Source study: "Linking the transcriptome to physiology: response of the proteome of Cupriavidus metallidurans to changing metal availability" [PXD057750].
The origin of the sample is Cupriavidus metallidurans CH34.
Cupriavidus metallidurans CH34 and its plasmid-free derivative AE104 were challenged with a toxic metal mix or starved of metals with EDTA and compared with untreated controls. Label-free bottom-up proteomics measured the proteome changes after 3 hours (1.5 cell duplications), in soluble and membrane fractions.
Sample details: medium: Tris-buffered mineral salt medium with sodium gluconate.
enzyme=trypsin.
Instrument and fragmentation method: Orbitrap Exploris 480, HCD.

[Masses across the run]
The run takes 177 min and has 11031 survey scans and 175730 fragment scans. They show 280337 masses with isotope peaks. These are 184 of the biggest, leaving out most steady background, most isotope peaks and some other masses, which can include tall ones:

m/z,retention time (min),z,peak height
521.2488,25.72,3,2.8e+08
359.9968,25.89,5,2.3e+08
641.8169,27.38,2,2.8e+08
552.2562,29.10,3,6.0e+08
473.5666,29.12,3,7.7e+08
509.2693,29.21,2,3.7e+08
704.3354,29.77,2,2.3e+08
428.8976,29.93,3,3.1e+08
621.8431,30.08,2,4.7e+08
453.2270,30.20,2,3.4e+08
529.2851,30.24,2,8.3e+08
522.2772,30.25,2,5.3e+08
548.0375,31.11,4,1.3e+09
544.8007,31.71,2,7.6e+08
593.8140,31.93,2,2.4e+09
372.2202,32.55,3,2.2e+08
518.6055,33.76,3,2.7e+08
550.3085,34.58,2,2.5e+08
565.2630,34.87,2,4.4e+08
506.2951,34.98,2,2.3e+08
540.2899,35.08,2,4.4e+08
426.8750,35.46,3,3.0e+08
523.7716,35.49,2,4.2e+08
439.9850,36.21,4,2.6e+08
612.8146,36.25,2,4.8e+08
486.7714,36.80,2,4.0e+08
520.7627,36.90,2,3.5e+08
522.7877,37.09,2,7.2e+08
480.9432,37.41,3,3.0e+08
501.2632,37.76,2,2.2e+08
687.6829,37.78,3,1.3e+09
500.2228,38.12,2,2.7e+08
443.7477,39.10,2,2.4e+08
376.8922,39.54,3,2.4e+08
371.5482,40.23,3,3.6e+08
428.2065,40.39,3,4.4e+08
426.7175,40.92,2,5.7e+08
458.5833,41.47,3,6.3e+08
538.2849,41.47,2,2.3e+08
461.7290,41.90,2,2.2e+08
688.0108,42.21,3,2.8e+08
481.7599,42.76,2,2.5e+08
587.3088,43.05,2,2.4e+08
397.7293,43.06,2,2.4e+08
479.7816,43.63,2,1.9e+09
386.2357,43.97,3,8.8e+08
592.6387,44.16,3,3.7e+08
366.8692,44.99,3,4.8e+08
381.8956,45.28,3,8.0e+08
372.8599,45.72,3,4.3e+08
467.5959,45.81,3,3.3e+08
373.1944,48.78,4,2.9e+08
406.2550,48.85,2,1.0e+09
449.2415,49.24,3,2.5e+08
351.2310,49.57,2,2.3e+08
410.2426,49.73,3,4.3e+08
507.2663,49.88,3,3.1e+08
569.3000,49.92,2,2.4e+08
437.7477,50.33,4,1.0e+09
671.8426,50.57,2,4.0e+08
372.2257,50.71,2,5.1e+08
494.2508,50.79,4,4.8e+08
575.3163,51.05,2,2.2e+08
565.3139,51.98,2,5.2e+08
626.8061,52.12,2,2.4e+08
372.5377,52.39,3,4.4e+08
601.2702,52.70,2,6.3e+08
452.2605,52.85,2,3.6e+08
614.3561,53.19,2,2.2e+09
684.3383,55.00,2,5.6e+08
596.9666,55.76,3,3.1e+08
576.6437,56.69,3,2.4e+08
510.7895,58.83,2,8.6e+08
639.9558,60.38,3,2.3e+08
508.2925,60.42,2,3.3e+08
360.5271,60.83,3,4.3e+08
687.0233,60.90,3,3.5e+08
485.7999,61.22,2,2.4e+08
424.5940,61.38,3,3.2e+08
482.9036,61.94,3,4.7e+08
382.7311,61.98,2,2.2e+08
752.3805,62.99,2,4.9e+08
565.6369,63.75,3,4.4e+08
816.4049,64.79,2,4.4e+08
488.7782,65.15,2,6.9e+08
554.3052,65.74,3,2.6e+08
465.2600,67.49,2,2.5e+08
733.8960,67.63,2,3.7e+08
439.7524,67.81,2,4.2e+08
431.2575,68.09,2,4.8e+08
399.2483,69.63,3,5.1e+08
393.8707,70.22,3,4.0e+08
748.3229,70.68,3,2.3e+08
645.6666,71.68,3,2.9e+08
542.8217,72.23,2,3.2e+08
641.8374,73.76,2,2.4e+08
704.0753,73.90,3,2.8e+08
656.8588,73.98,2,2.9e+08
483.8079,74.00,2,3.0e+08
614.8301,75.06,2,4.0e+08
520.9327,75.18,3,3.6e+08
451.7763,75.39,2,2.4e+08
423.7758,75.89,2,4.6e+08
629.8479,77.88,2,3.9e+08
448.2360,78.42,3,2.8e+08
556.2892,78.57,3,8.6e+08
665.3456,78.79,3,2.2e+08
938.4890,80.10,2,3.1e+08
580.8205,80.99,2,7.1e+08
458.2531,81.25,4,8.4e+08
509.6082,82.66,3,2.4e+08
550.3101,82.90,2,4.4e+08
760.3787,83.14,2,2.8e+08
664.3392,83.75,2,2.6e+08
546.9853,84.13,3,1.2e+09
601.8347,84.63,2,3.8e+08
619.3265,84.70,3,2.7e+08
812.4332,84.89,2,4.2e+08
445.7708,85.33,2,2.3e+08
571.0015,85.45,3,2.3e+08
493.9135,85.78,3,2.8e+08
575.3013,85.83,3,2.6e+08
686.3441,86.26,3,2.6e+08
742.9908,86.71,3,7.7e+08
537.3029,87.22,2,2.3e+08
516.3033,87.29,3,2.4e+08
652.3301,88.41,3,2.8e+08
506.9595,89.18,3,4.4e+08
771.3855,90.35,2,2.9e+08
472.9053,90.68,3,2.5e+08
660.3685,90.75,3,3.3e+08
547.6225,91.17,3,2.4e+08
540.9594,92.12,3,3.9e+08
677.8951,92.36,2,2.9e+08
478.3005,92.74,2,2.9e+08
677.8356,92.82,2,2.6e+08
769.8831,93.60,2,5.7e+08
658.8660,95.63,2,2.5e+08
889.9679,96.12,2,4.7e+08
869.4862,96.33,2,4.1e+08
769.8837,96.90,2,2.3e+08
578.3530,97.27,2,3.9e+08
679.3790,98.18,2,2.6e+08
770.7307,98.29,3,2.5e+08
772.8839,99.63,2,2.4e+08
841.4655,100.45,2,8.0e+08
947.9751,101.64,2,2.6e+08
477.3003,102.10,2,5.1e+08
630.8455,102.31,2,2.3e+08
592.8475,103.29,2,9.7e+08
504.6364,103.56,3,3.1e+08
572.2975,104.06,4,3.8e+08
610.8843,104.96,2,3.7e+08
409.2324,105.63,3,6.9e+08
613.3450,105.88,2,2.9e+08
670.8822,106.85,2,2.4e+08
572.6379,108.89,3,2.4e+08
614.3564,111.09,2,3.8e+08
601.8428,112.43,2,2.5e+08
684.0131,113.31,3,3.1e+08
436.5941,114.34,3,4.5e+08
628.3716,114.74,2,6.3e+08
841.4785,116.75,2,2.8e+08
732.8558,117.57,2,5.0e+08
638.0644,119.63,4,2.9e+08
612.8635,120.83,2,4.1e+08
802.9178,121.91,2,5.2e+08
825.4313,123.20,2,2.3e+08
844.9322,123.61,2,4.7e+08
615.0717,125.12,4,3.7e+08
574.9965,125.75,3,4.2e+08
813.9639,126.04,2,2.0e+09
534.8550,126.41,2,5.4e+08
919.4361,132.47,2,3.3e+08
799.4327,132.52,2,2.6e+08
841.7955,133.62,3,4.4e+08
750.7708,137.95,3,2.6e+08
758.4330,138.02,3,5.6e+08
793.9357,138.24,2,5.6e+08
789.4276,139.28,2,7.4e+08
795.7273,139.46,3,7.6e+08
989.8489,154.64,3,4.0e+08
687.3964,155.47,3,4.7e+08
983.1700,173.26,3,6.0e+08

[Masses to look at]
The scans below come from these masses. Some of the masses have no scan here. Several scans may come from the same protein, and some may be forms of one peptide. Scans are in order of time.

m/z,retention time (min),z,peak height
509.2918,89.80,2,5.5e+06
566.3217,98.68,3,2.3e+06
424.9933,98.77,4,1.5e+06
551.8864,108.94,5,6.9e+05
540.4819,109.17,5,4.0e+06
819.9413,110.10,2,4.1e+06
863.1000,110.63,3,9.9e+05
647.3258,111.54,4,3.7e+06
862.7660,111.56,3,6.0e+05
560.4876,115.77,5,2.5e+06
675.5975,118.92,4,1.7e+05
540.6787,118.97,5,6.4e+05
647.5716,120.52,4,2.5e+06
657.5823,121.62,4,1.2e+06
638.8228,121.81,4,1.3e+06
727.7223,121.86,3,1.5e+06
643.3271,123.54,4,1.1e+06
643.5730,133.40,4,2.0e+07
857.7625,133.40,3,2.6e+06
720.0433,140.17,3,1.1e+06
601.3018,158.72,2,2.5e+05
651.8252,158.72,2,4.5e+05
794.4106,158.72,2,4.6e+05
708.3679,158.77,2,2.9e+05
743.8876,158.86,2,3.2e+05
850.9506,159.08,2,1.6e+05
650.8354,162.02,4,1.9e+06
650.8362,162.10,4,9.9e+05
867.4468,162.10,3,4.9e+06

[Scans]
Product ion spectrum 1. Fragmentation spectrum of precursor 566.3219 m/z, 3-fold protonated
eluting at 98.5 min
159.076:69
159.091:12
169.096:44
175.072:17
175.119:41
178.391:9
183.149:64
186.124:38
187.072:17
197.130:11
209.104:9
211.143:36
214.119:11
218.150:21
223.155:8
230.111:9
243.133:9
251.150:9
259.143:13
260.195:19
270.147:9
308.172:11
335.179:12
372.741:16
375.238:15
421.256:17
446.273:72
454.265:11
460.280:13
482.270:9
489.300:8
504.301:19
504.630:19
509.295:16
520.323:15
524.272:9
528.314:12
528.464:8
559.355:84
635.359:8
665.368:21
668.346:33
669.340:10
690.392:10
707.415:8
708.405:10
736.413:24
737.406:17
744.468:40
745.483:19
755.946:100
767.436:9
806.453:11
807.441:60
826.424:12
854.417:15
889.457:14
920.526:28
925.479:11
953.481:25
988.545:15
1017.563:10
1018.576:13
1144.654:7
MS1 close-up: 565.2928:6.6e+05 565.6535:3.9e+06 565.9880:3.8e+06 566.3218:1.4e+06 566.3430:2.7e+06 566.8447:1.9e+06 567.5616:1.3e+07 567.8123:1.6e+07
Candidate sequences:
  DAPIRDWVK(+57.02)LAVTR (prob. 0.90)
Peaks accounted for: y12^2 755.95, y5 559.36, y4 446.27, a2 159.08, int PI-CO 183.15, int AP 169.10, y1 175.12, y6 744.47, int PI 211.14, b6 668.35, b8 953.48, y12^3 504.30, b2 187.07, y6^2 372.74, b7 854.42, y3 375.24, y2-NH3 259.14, a7 826.42, immonium W 159.09, int PIRD 482.27, y11^2 707.42, y9 1144.65

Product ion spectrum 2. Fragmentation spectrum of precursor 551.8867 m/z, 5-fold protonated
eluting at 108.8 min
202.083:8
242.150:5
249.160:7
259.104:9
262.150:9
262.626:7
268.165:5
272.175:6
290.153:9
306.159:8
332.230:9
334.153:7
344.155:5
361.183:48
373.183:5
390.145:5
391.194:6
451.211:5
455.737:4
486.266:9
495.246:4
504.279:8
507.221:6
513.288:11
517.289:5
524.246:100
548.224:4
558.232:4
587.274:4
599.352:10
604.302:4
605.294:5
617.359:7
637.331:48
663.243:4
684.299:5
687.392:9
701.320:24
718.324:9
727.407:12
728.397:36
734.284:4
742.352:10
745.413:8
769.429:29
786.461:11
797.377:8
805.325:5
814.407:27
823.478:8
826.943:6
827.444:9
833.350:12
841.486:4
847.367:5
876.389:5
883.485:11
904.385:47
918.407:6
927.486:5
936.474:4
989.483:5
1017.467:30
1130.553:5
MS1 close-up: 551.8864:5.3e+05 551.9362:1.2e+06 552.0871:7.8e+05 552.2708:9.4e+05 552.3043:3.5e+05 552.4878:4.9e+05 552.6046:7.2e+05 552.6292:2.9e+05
Candidate sequences:
  NSGMPAVFWLDPYRPHEAELIK(+57.02)K (prob. 0.35)
Peaks accounted for: y12^2 769.43, y14^2 883.49, y12^3 513.29, y2 332.23, y13^2 13C 827.44, b3 259.10, b2 202.08, y8-NH3^2 504.28, y13^2 826.94, b4 390.15, b6 558.23

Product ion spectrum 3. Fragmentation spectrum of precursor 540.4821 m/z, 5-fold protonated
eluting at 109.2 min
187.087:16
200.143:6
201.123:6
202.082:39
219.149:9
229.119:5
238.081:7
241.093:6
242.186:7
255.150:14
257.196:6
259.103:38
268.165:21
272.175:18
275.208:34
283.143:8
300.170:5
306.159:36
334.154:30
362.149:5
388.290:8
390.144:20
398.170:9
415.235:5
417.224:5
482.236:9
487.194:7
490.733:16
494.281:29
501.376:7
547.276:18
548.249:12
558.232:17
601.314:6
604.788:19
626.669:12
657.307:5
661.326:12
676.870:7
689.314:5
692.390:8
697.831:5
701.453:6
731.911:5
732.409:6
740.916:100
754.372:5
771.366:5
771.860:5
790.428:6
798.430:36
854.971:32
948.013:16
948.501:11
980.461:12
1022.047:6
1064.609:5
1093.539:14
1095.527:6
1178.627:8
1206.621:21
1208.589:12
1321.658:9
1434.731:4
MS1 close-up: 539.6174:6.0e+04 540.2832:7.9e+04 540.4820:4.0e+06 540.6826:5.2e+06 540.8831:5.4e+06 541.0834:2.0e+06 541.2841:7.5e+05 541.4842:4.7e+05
Candidate sequences:
  NSGMPAVFWLDPYRPHEAELIKK (prob. 0.99)
Peaks accounted for: y12^2 740.92, b2 202.08, b3 259.10, y13^2 798.43, int FW-CO 306.16, y2 275.21, y14^2 854.97, int FW 334.15, y12^3 494.28, int PAV 268.17, b4 390.14, int WL-CO 272.18, b6 558.23, y15^2 948.01, y3 388.29, y11^2 692.39, y4 501.38, int IK 242.19, b5 487.19, y2-H2O 257.20, y12-NH3^2 732.41, int LD-CO 201.12, b3-H2O 241.09, y6 701.45, int PAVFW 601.31, int LD 229.12, y12-H2O^2 731.91, int PAVF 415.24, int PYR 417.22, b7 657.31, a4 362.15, y9 1064.61, int WL 300.17

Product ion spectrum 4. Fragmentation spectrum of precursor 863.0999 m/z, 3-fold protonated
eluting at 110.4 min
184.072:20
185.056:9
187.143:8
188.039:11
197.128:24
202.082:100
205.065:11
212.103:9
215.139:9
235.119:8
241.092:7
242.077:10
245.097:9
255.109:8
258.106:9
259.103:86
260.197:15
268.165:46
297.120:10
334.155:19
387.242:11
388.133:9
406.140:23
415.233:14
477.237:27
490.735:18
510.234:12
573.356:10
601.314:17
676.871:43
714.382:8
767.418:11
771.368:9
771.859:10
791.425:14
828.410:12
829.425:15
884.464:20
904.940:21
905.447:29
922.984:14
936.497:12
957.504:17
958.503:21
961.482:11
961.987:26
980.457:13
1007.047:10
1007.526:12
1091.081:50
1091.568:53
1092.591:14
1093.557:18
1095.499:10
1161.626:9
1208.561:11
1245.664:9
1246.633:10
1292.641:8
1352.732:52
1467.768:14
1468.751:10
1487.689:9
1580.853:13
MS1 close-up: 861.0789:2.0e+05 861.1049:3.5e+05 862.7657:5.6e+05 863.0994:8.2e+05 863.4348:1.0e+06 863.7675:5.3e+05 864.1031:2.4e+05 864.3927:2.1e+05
Candidate sequences:
  NSGM(+15.99)PAVFWLDPYRPHEAELIK at M+1 (prob. 0.99)
Peaks accounted for: b2 202.08, b3 259.10, y11 1352.73, y18^2 1091.08, int PAV 268.17, y11^2 676.87, b4 406.14, b2-H2O 184.07, int FW 334.16, int PAVFW 601.31, y15^2 957.50, y2 260.20, int PAVF 415.23, y12 1467.77, y13 1580.85, b6-CH4SO 510.23, y8 936.50, int GM(+15.99) 205.07, y5 573.36, y16^2 1007.05, b3-NH3 242.08, b2-NH3 185.06, b4-H2O 388.13, int M(+15.99)P 245.10, y3^2 187.14, int PH 235.12, b3-H2O 241.09

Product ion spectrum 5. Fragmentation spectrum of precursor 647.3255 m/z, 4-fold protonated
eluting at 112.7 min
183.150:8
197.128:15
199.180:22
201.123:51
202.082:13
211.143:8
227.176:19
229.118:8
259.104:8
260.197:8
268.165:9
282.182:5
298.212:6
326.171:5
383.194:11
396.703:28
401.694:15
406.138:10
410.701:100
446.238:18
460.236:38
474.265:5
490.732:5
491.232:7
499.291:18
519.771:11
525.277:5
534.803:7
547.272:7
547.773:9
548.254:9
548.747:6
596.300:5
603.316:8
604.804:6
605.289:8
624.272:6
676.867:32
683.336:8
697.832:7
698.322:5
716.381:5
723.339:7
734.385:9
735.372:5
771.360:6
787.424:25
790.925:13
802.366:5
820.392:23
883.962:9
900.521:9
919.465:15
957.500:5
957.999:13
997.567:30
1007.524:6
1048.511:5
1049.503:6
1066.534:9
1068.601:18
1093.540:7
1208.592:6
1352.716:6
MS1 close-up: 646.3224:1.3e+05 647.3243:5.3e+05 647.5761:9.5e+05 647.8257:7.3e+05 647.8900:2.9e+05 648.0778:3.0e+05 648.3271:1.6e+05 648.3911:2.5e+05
Candidate sequences:
  NSGM(+15.99)PAVFWLDPYRPHEAELIK (prob. 0.90)
Peaks accounted for: y11^2 676.87, b2 202.08, y13^2 790.93, b4 406.14, y12^2 734.39, y14^2 883.96, y2 260.20, b3 259.10, y11 1352.72, y15^2 957.50

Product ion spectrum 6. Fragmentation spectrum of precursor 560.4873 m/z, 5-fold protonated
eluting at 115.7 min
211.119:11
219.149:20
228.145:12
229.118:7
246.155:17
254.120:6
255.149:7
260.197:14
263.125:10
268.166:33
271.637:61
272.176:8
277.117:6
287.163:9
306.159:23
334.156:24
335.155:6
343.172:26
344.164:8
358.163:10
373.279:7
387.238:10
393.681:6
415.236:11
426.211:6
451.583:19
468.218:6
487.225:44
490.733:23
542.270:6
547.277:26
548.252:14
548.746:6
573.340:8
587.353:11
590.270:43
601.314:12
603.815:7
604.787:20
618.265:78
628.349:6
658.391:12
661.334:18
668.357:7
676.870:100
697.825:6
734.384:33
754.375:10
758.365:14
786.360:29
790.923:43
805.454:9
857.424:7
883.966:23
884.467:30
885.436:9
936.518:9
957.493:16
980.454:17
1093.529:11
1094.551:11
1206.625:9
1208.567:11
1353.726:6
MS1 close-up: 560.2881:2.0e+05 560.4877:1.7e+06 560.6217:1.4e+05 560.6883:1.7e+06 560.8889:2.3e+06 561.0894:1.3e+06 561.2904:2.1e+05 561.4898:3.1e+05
Relative to scan 5, the neutral mass is about 212.13 Da heavier. Shared peaks include that scan's y2, y11^2, y12^2, y13^2, y14^2 and y15^2. Moved by the same mass: that scan's b4 to 618.27 (b6 here).
Candidate sequences:
  ARN(+0.98)SGMPAVFWLDPYRPHEAELIK (prob. 0.98)
Peaks accounted for: y11^2 676.87, b6 618.27, b5 487.23, a6 590.27, y13^2 790.92, y12^2 734.38, int PAV 268.17, y14^2 13C 884.47, b8 786.36, b3 343.17, int FW 334.16, y14^2 883.97, int FW-CO 306.16, y11^3 451.58, y15^2 957.49, y2 260.20, a8 758.37, int PAVFW 601.31, b2 228.15, b2-NH3 211.12, int PAVF 415.24, b7^2 358.16, b9 885.44, y8 936.52, y3 373.28, a9 857.42, y11-NH3^2 668.36, int LD 229.12, y10^2 628.35, b8^2 393.68

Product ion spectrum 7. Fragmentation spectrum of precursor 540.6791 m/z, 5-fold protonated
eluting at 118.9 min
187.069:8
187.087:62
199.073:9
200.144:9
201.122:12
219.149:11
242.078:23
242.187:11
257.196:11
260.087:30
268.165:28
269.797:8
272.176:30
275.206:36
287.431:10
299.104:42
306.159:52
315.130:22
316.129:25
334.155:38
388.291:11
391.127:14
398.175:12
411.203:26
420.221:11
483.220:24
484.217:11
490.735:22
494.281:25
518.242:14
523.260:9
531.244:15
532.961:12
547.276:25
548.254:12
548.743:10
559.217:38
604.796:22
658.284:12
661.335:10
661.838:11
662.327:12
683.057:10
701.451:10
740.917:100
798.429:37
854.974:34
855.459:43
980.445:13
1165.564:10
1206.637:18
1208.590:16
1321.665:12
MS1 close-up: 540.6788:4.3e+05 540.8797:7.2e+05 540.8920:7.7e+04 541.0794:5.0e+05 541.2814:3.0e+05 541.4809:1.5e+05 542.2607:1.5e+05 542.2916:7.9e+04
Against scan 3, the neutral mass is about 0.99 Da heavier. Recurring here: that scan's y2, y3, y6, y12^2, y12^3, y13^2 and y14^2. Moved by the same mass: that scan's b3 to 260.09, b4 to 391.13, b6 to 559.22, b7 to 658.28.
Candidate sequences:
  N(+0.98)SGMPAVFWLDPYRPHEAELIKK (prob. 0.90)
Peaks accounted for: y12^2 740.92, b6 559.22, y13^2 798.43, y2 275.21, y14^2 854.97, b3 260.09, int PAV 268.17, y12^3 494.28, b3-H2O 242.08, b4 391.13, b7 658.28, y3 388.29, y2-H2O 257.20, y6 701.45

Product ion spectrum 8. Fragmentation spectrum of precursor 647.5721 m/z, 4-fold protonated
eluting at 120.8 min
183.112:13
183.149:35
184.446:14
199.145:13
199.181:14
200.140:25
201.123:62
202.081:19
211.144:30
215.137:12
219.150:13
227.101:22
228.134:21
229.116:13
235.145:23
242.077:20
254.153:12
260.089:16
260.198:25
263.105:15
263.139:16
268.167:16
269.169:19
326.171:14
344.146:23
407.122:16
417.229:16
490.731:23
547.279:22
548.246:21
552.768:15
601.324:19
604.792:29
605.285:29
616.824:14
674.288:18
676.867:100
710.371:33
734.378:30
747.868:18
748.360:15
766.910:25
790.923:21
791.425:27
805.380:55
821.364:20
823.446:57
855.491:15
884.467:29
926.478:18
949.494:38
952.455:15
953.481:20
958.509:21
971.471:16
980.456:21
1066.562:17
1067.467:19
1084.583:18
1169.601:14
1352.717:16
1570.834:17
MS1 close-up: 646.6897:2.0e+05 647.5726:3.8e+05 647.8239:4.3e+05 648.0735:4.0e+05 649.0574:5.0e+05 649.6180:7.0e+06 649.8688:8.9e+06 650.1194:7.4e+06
Against scan 5, this peptide measures about 0.99 Da heavier. The peaks in common include scan 5's y2, y11, y11^2, y12^2 and y13^2. Moved by the same mass: that scan's b3 to 260.09, b4 to 407.12.
Candidate sequences:
  N(+0.98)SGM(+15.99)PAVFWLDPYRPHEAELIK (prob. 0.75)
Peaks accounted for: y11^2 676.87, y12^2 734.38, y13^2 13C 791.43, y2 260.20, y13^2 790.92, b8 821.36, b3-H2O 242.08, b7 674.29, b3 260.09, y11 1352.72, b4 407.12

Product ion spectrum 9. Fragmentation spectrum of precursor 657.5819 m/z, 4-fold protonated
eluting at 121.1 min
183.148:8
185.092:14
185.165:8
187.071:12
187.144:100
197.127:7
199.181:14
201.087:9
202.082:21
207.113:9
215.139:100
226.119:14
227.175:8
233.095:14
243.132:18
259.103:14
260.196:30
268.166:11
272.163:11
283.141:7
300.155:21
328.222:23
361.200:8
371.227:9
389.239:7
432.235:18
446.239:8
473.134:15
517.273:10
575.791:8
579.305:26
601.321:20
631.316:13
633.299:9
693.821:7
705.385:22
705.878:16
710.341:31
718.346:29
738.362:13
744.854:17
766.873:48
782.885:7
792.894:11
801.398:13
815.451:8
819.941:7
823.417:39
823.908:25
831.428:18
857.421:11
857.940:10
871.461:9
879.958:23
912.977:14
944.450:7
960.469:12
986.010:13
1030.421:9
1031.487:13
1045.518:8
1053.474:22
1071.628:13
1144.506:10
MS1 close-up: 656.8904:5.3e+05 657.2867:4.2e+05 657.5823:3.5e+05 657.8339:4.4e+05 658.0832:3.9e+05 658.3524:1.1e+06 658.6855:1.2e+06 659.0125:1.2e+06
Candidate sequences:
  NSGMPAVFWLDPYRPH(+57.02)EAELIK (prob. 0.25)
Peaks accounted for: y3^2 187.14, y2 260.20, y11^2 705.39, b2 202.08, b3 259.10, y15^2 986.01, b15-H2O^2 857.42

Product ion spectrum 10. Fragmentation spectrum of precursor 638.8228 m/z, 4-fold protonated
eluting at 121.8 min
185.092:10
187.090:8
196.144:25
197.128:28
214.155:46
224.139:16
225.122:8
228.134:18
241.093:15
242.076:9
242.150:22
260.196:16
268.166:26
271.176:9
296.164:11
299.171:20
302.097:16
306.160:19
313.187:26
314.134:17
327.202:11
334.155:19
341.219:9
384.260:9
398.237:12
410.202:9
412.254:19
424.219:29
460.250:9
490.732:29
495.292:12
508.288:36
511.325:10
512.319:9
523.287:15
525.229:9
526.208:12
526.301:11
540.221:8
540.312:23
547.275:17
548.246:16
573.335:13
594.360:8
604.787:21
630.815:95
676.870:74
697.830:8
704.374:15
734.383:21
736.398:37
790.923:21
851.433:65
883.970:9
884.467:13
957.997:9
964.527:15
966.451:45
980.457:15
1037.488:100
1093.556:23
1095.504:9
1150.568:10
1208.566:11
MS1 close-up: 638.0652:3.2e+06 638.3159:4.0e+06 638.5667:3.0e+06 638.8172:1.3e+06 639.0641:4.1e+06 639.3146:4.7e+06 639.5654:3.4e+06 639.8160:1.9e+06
Candidate sequences:
  NS(-18.01)GMPAVFWLDPYRPHEAELIK (prob. 0.30)
Peaks accounted for: y11^2 676.87, precursor^3 851.43, y13^2 790.92, y12^2 734.38, y2 260.20, b3 241.09, y14^2 13C 884.47, y8-NH3^2 460.25, y14^2 883.97, b6 540.22

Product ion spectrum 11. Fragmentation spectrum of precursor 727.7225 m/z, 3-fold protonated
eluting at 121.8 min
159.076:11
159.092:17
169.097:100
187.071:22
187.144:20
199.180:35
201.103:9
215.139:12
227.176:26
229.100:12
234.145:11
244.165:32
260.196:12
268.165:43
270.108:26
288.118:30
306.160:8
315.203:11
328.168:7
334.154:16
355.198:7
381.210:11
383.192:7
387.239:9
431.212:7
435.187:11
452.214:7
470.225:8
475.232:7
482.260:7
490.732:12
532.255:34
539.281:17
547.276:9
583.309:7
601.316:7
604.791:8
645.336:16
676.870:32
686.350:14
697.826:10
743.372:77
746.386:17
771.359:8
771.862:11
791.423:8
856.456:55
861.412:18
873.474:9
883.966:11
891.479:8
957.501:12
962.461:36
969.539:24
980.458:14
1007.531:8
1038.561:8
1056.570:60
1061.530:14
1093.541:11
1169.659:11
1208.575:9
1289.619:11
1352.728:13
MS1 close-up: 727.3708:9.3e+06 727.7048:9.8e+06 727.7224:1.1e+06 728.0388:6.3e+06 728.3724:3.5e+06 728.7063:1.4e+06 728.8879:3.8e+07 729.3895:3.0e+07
Compared with scan 5, the neutral mass is about 405.13 Da lighter. Recurring here: that scan's y2, y11, y11^2, y14^2 and y15^2.
Candidate sequences:
  PAVFWLDPYRPHEAELIK (prob. 0.75)
Peaks accounted for: b2 169.10, b3 268.17, int DPYR 532.26, y11^2 676.87, y3^2 187.14, immonium W 159.09, y11 1352.73, y15^2 957.50, y2 260.20, y14^2 883.97, b5 601.32

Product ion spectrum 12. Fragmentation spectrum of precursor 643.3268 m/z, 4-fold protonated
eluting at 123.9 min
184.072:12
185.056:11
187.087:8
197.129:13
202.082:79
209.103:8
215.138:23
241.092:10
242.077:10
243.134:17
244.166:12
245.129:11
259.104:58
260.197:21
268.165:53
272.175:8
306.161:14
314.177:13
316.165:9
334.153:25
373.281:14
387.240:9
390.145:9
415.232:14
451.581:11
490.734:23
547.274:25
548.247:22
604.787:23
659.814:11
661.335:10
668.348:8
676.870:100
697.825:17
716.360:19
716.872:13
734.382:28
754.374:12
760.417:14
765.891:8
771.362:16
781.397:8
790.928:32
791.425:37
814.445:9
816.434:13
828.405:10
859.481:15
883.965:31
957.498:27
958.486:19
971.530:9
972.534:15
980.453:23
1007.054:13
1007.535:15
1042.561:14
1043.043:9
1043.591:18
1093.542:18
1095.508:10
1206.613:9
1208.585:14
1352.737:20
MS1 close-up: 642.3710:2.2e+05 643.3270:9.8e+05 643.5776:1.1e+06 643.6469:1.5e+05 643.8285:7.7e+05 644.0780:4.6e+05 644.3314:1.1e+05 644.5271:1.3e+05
Against scan 5, the neutral mass is about 15.99 Da lighter. Shared peaks include that scan's b3, y2, y11, y11^2, y12^2, y13^2, y14^2 and y15^2. Shifted by that mass: that scan's b4 to 390.15.
Candidate sequences:
  NSGMPAVFWLDPYRPHEAELIK (prob. 0.99)
Peaks accounted for: y11^2 676.87, b2 202.08, b3 259.10, int PAV 268.17, y13^2 13C 791.43, y13^2 790.93, y14^2 883.97, y12^2 734.38, y15^2 957.50, int FW 334.15, int EL-CO 215.14, y2 260.20, y11 1352.74, int EL 243.13, y17^2 1042.56, int FW-CO 306.16, y3 373.28, int PAVF 415.23, b2-H2O 184.07, b2-NH3 185.06, y11^3 451.58, b3-H2O 241.09, b3-NH3 242.08, b4 390.15

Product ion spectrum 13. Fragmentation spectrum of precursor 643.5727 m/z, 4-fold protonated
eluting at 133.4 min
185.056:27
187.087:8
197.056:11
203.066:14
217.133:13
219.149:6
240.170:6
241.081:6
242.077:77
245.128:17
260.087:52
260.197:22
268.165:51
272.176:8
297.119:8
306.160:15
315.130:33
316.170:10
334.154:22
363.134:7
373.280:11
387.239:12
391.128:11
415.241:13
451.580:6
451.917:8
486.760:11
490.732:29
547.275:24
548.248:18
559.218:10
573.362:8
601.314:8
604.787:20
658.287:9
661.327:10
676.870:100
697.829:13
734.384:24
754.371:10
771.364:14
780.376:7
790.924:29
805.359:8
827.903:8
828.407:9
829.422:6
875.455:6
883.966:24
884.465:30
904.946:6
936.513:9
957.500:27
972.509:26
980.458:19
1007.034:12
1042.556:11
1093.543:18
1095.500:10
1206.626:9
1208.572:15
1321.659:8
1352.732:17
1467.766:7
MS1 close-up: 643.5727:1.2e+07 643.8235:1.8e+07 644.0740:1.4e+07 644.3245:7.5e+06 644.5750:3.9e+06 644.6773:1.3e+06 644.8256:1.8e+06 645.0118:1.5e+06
Against scan 12, the neutral mass is about 0.98 Da heavier. Shared peaks include scan 12's y11, y11^2, y11^3, y12^2, y13^2, y14^2, y15^2 and y17^2. Shifted by that mass: that scan's b2 to 203.07, b3 to 260.09, b4 to 391.13.
Candidate sequences:
  N(+0.98)SGMPAVFWLDPYRPHEAELIK (prob. 0.95)
Peaks accounted for: y11^2 676.87, b3-H2O 242.08, b3 260.09, int PAV 268.17, y14^2 13C 884.47, y13^2 790.92, b2-H2O 185.06, y15^2 957.50, y14^2 883.97, y12^2 734.38, int FW 334.15, y2 260.20, y11 1352.73, int FW-CO 306.16, b20^3 771.36, b2 203.07, y16^2 1007.03, y3 373.28, b4 391.13, y17^2 1042.56, b6 559.22, y8 936.51, b7 658.29, y5 573.36, y11^3 13C 451.92, b8 805.36, int PAVFW 601.31, a4 363.13, y12 1467.77, int PYRPHE 780.38, y14-NH3^2 875.46, y11^3 451.58

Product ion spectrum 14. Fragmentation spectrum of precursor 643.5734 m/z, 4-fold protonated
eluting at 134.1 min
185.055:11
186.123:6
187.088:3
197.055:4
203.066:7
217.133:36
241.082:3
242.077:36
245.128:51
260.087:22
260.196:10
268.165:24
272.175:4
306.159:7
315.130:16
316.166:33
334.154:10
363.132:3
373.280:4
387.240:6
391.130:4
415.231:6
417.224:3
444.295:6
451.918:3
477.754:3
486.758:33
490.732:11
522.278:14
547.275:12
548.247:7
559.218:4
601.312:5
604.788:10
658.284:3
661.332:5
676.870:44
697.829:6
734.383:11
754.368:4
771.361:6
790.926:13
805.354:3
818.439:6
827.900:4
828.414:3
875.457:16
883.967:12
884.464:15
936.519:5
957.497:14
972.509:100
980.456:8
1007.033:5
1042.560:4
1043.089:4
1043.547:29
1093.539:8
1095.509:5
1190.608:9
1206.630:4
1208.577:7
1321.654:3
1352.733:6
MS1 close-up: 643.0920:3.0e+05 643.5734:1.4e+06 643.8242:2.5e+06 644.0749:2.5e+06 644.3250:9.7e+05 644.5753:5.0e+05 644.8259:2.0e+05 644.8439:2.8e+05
Same precursor as scan 13. The peaks in common include scan 13's y11, y11^2, y12^2, y13^2, y14^2, y15^2, y16^2 and y17^2.
Candidate sequences:
  N(+0.98)SGMPAVFWLDPYRPHEAELIK (prob. 0.98)
Peaks accounted for: y11^2 676.87, b3-H2O 242.08, int PAV 268.17, b3 260.09, y14-NH3^2 875.46, y14^2 13C 884.46, y15^2 957.50, y13^2 790.93, y14^2 883.97, y12^2 734.38, b2-H2O 185.06, y2 260.20, b2 203.07, y11 1352.73, int PAVF 415.23, b20^3 771.36, y8 936.52, y16^2 1007.03, int PAVFW 601.31, y17^2 1042.56, y3 373.28, b6 559.22, b4 391.13, b8 805.35, a4 363.13, b7 658.28, int PYR 417.22

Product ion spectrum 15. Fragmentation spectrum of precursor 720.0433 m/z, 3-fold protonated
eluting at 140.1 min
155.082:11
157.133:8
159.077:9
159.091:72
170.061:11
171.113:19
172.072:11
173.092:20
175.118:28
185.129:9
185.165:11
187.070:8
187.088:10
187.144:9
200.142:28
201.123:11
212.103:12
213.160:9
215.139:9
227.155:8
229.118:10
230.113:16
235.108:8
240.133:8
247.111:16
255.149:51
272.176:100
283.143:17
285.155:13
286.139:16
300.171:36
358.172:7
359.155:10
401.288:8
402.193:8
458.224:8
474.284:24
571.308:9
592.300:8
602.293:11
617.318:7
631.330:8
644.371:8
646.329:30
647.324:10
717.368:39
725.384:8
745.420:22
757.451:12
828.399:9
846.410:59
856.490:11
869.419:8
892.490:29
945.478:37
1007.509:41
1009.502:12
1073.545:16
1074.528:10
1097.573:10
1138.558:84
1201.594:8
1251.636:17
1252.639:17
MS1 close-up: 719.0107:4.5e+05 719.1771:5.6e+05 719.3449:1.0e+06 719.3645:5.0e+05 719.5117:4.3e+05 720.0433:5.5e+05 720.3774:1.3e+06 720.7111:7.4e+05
Candidate sequences:
  ATGEVLTALTQQVEAGDIWR (prob. 0.99)
Peaks accounted for: immonium W 159.09, y7 846.41, y6 717.37, y8 945.48, y5 646.33, y1 175.12, y3 474.28, b2 173.09, y9 1073.55, int GEV 286.14, b3 230.11, b3-H2O 212.10, b2-H2O 155.08, b4 359.16, y7-H2O 828.40, b6 571.31, b8-H2O 725.38, y10-H2O^2 592.30, y10 1201.59, b5 458.22, int TQQ 358.17

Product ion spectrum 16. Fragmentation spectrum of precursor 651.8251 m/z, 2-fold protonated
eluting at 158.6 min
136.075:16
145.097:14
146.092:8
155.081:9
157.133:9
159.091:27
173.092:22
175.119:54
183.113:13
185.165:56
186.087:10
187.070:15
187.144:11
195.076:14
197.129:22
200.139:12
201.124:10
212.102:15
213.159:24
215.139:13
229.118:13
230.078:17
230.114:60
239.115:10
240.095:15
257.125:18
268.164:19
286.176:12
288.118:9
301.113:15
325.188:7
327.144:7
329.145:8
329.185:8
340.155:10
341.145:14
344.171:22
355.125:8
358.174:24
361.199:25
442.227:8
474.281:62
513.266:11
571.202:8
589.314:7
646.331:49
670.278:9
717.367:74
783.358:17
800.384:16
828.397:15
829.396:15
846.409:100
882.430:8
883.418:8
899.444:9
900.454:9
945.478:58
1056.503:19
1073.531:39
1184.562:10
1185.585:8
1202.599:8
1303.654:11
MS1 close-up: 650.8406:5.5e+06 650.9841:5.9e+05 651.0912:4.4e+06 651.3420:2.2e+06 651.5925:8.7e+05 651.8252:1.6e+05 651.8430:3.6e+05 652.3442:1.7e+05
Compared with scan 15, the neutral mass is about 855.47 Da lighter. The peaks in common include scan 15's y1, y3, y5, y6, y7, y8 and y9.
Candidate sequences:
  TQQVEAGDIWR (prob. 0.99)
Peaks accounted for: y7 846.41, y6 717.37, y3 474.28, b2 230.11, y8 945.48, y1 175.12, y5 646.33, y9 1073.53, immonium W 159.09, y2 361.20, b3 358.17, y2-NH3 344.17, y9-NH3 1056.50, int QQ 257.13, b2-H2O 212.10, y7-H2O 13C 829.40, y7-H2O 828.40, b3-NH3 341.15, int VE 229.12, int VE-CO 201.12, y10-NH3 1184.56, y4 589.31

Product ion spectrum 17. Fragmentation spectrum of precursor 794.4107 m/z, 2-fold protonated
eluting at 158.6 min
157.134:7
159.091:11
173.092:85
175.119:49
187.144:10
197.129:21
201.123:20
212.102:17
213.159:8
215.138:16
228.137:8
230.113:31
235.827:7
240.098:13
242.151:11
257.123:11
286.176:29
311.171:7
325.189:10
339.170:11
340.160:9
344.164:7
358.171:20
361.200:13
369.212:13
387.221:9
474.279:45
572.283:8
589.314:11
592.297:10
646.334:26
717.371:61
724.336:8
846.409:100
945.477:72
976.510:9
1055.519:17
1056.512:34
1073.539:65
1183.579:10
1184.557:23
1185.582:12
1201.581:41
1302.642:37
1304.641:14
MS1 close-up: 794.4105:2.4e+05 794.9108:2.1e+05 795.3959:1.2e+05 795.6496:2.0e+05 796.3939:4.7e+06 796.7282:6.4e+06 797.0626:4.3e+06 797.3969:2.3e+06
Compared with scan 16, the neutral mass is about 285.17 Da heavier. The two peak together, so the shorter may have broken off the longer in the ion source. The peaks in common include that scan's y2, y3, y4, y5, y6, y7, y8 and y9.
Candidate sequences:
  TALTQQVEAGDIWR (prob. 0.99)
Peaks accounted for: y7 846.41, b2 173.09, y8 945.48, y9 1073.54, y6 717.37, y1 175.12, y3 474.28, y10 1201.58, y11 1302.64, y9-NH3 1056.51, int TQ 230.11, b3 286.18, y5 646.33, y10-NH3 1184.56, int LT-H2O 197.13, int TQQ 358.17, int TQ-H2O 212.10, y9-H2O 1055.52, int LT 215.14, y2 361.20, b4-H2O 369.21, immonium W 159.09, y4 589.31, int QQ 257.12, y10-H2O 1183.58, int LT-CO 187.14, y10-H2O^2 592.30, b4 387.22, int TQQ-H2O 340.16, y4-NH3 572.28

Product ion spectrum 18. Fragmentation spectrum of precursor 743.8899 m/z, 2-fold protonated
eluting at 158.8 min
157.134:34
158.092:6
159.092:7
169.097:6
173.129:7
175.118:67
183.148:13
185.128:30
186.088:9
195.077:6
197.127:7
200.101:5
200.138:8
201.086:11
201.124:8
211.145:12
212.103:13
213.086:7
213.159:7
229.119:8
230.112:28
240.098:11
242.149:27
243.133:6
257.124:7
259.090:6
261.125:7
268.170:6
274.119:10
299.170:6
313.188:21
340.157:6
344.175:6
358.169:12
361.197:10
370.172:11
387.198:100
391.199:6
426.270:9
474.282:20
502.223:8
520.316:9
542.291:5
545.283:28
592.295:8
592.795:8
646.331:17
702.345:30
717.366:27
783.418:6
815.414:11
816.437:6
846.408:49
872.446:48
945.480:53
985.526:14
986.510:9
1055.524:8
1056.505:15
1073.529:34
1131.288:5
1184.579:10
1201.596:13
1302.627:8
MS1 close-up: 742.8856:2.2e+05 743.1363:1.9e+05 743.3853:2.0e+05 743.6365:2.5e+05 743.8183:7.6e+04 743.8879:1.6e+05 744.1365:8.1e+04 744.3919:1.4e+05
Compared with scan 17, the neutral mass is about 101.04 Da lighter. Recurring here: scan 17's y3, y5, y6, y7, y8, y9, y10 and y11. Shifted by that mass: that scan's b3 to 185.13 (b2 here).
Candidate sequences:
  ALTQQVEAGDIWR (prob. 0.90)
Peaks accounted for: y1 175.12, y8 945.48, y7 846.41, y9 1073.53, a2 157.13, b2 185.13, int TQ 230.11, y6 717.37, y3 474.28, y5 646.33, y9-NH3 1056.51, int TQ-H2O 212.10, y10 1201.60, int TQQ 358.17, int EA 201.09, y2 361.20, y10-NH3 1184.58, y9-H2O 1055.52, int VE 229.12, int VE-CO 201.12, y10-NH3^2 592.80, y11 1302.63, y10-H2O^2 592.30, immonium W 159.09, int QQ 257.12, b3-H2O 268.17, y1-NH3 158.09, y2-NH3 344.18, b5 542.29

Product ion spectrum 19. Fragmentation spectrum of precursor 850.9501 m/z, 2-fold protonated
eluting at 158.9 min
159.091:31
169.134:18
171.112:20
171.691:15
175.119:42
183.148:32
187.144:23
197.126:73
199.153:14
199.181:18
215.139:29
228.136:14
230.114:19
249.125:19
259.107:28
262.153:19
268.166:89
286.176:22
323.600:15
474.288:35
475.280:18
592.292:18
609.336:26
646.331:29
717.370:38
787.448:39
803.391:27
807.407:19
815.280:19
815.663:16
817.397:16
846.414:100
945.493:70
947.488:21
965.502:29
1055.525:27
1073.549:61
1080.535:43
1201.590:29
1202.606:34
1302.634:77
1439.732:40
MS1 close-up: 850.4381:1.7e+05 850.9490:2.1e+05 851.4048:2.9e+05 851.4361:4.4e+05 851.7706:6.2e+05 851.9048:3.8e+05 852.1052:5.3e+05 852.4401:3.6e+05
Compared with scan 17, this peptide measures about 113.08 Da heavier. Shared peaks include scan 17's y3, y5, y6, y7, y8, y9, y10 and y11. Shifted by that mass: scan 17's b2 to 286.18 (b3 here).
Candidate sequences:
  LTALTQQVEAGDIWR (prob. 0.99)
Peaks accounted for: y7 846.41, b3-H2O 268.17, y11 1302.63, b2-H2O 197.13, y8 945.49, y9 1073.55, y1 175.12, y6 717.37, y3 474.29, immonium W 159.09, y10 1201.59, b2 215.14, y5 646.33, y9-H2O 1055.53, a2 187.14, b3 286.18, int TQ 230.11, y10-H2O^2 592.29, int QV 228.14

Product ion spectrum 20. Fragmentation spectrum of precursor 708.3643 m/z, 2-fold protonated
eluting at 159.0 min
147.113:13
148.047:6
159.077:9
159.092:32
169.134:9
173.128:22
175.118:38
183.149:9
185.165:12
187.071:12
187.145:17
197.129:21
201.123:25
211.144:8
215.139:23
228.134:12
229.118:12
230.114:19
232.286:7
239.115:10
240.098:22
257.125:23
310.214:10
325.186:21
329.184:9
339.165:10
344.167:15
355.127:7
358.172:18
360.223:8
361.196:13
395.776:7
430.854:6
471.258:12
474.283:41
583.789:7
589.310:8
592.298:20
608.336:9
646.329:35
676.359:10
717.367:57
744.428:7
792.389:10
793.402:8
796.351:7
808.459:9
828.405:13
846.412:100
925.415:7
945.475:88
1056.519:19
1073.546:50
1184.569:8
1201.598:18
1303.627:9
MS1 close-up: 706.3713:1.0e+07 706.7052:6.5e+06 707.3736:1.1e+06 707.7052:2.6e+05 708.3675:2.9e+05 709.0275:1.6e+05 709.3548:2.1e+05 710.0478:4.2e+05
Against scan 18, this peptide measures about 71.05 Da lighter. The peaks in common include scan 18's y2, y3, y5, y6, y7, y8, y9 and y10.
Candidate sequences:
  LTQQVEAGDIWR (prob. 0.99)
Peaks accounted for: y7 846.41, y8 945.48, y6 717.37, y9 1073.55, y3 474.28, y1 175.12, y5 646.33, immonium W 159.09, int VE-CO 201.12, int QQ 257.13, b2 215.14, b2-H2O 197.13, b3-H2O 325.19, y10-H2O^2 592.30, int TQ 230.11, y9-NH3 1056.52, y10 1201.60, int TQQ 358.17, a2 187.15, y2-NH3 344.17, y2 361.20, y7-H2O 828.41, int VE 229.12, int QV 228.13, b4 471.26, y10-NH3 1184.57, y4 589.31, b9-NH3 925.42

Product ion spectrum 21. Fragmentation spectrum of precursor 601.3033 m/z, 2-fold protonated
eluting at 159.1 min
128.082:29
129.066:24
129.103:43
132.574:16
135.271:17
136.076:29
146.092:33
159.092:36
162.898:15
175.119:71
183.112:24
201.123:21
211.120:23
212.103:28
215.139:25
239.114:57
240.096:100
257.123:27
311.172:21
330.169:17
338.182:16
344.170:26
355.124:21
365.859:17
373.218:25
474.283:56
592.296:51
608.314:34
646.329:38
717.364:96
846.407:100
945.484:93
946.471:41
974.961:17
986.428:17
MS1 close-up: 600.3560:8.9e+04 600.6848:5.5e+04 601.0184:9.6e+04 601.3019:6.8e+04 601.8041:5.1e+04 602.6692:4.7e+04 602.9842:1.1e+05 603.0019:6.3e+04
Compared with scan 16, the neutral mass is about 101.04 Da lighter. The two peak together, so the shorter may have broken off the longer in the ion source. Shared peaks include that scan's y1, y3, y5, y6, y7 and y8. Moved by the same mass: scan 16's b3 to 257.12 (b2 here).
Candidate sequences:
  QQVEAGDIWR (prob. 0.99)
Peaks accounted for: y7 846.41, b2-NH3 240.10, y6 717.36, y8 945.48, y1 175.12, b2-H2O 239.11, y3 474.28, precursor-H2O^2 592.30, y5 646.33, immonium W 159.09, b2 257.12, y2-NH3 344.17, int AG 129.07, b3-H2O 338.18

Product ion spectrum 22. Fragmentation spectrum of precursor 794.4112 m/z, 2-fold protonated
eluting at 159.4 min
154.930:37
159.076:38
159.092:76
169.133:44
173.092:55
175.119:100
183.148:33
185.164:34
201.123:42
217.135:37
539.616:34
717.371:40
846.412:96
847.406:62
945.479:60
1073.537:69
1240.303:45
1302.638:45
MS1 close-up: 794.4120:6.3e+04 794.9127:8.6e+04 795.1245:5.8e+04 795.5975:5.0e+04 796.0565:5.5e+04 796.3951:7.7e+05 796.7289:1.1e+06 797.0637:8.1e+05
Same precursor as scan 17. The peaks in common include that scan's b2, y1, y6, y7, y8, y9 and y11.
Candidate sequences:
  TALTQQVEAGDIWR (prob. 0.99)
Peaks accounted for: y1 175.12, y7 846.41, immonium W 159.09, y9 1073.54, y8 945.48, b2 173.09, y11 1302.64, y6 717.37

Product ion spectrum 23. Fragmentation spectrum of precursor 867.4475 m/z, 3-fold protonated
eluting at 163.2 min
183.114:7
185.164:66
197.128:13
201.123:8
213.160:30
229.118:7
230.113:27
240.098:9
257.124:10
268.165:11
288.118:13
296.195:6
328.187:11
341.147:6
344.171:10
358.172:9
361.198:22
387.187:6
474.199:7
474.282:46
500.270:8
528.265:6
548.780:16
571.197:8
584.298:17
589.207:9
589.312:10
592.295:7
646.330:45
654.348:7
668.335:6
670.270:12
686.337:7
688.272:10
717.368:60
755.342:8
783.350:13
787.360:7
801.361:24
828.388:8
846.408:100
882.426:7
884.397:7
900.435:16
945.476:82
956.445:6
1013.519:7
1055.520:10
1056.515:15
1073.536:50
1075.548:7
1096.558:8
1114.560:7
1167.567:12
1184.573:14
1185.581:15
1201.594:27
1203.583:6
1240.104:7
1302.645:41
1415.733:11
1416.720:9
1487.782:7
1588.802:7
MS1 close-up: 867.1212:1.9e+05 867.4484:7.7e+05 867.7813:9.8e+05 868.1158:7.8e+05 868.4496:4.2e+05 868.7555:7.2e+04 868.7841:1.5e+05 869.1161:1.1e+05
Against scan 15, this peptide measures about 442.21 Da heavier. Shared peaks include scan 15's y3, y5, y6, y7, y8, y9 and y10. Moved by the same mass: scan 15's b4 to 801.36 (b8 here), b5 to 900.44 (b9 here), b6 to 1013.52 (b10 here).
Candidate sequences:
  IVDN(+0.98)ATGEVLTALTQQVEAGDIWR (prob. 0.90)
Peaks accounted for: y7 846.41, y8 945.48, a2 185.16, y6 717.37, y9 1073.54, y3 474.28, y5 646.33, y11 1302.65, b2 213.16, y10 1201.59, int TQ 230.11, b8 801.36, y2 361.20, b9 900.44, y10-NH3 13C 1185.58, y9-NH3 1056.52, y10-NH3 1184.57, int N(+0.98)AT 288.12, b8-H2O 783.35, b3 328.19, y12 1415.73, y9-H2O 1055.52, y4 589.31, int QQ 257.12, y2-NH3 344.17, int TQQ 358.17, int EV-CO 201.12, b11-H2O 1096.56, b10 1013.52, b11 1114.56, b9-H2O 882.43, y10-H2O^2 592.30, int EV 229.12, int TGEV 387.19, y9-H2O^2 528.27

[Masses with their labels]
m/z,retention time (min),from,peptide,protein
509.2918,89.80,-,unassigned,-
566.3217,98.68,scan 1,DAPIRDWVK(+57.02)LAVTR,icdA
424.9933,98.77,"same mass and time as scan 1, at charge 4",DAPIRDWVK(+57.02)LAVTR,icdA
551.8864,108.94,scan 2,NSGMPAVFWLDPYRPHEAELIK(+57.02)K (only a guess),"icdA, if the peptide is right"
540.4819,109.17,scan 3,NSGMPAVFWLDPYRPHEAELIKK,icdA
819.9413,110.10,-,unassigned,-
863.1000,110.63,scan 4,NSGM(+15.99)PAVFWLDPYRPHEAELIK at M+1,icdA
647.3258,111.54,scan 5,NSGM(+15.99)PAVFWLDPYRPHEAELIK,icdA
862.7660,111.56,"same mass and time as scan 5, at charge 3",NSGM(+15.99)PAVFWLDPYRPHEAELIK,icdA
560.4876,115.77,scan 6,ARN(+0.98)SGMPAVFWLDPYRPHEAELIK,icdA
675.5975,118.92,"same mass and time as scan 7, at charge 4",N(+0.98)SGMPAVFWLDPYRPHEAELIKK,icdA
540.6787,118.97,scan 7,N(+0.98)SGMPAVFWLDPYRPHEAELIKK,icdA
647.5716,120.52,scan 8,N(+0.98)SGM(+15.99)PAVFWLDPYRPHEAELIK (uncertain),"icdA, if the peptide is right"
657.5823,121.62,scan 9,NSGMPAVFWLDPYRPH(+57.02)EAELIK (only a guess),"icdA, if the peptide is right"
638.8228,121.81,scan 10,NS(-18.01)GMPAVFWLDPYRPHEAELIK (only a guess),"icdA, if the peptide is right"
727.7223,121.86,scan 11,PAVFWLDPYRPHEAELIK (uncertain),"icdA, if the peptide is right"
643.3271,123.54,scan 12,NSGMPAVFWLDPYRPHEAELIK,icdA
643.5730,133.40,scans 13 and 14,N(+0.98)SGMPAVFWLDPYRPHEAELIK,icdA
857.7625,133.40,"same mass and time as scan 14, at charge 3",N(+0.98)SGMPAVFWLDPYRPHEAELIK,icdA
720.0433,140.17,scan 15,ATGEVLTALTQQVEAGDIWR,icdA
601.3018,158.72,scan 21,QQVEAGDIWR,icdA
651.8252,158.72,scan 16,TQQVEAGDIWR,icdA
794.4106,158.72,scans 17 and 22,TALTQQVEAGDIWR,icdA
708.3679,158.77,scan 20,LTQQVEAGDIWR,icdA
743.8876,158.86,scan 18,ALTQQVEAGDIWR,icdA
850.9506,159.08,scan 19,LTALTQQVEAGDIWR,icdA
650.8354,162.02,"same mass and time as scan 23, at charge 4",IVDN(+0.98)ATGEVLTALTQQVEAGDIWR,icdA
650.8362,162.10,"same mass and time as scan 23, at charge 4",IVDN(+0.98)ATGEVLTALTQQVEAGDIWR,icdA
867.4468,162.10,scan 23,IVDN(+0.98)ATGEVLTALTQQVEAGDIWR,icdA

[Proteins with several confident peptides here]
- Scans 1, 3, 4, 5, 6, 7, 12, 13, 14, 15, 16, 17, 18, 19, 20, 21, 22 and 23: 12 peptides of Isocitrate dehydrogenase [NADP] (icdA, Q1LGX5). These scans cover residues 439-462 and 468-506 of its 747 residues. Scans 2, 8, 9, 10 and 11 may belong here too.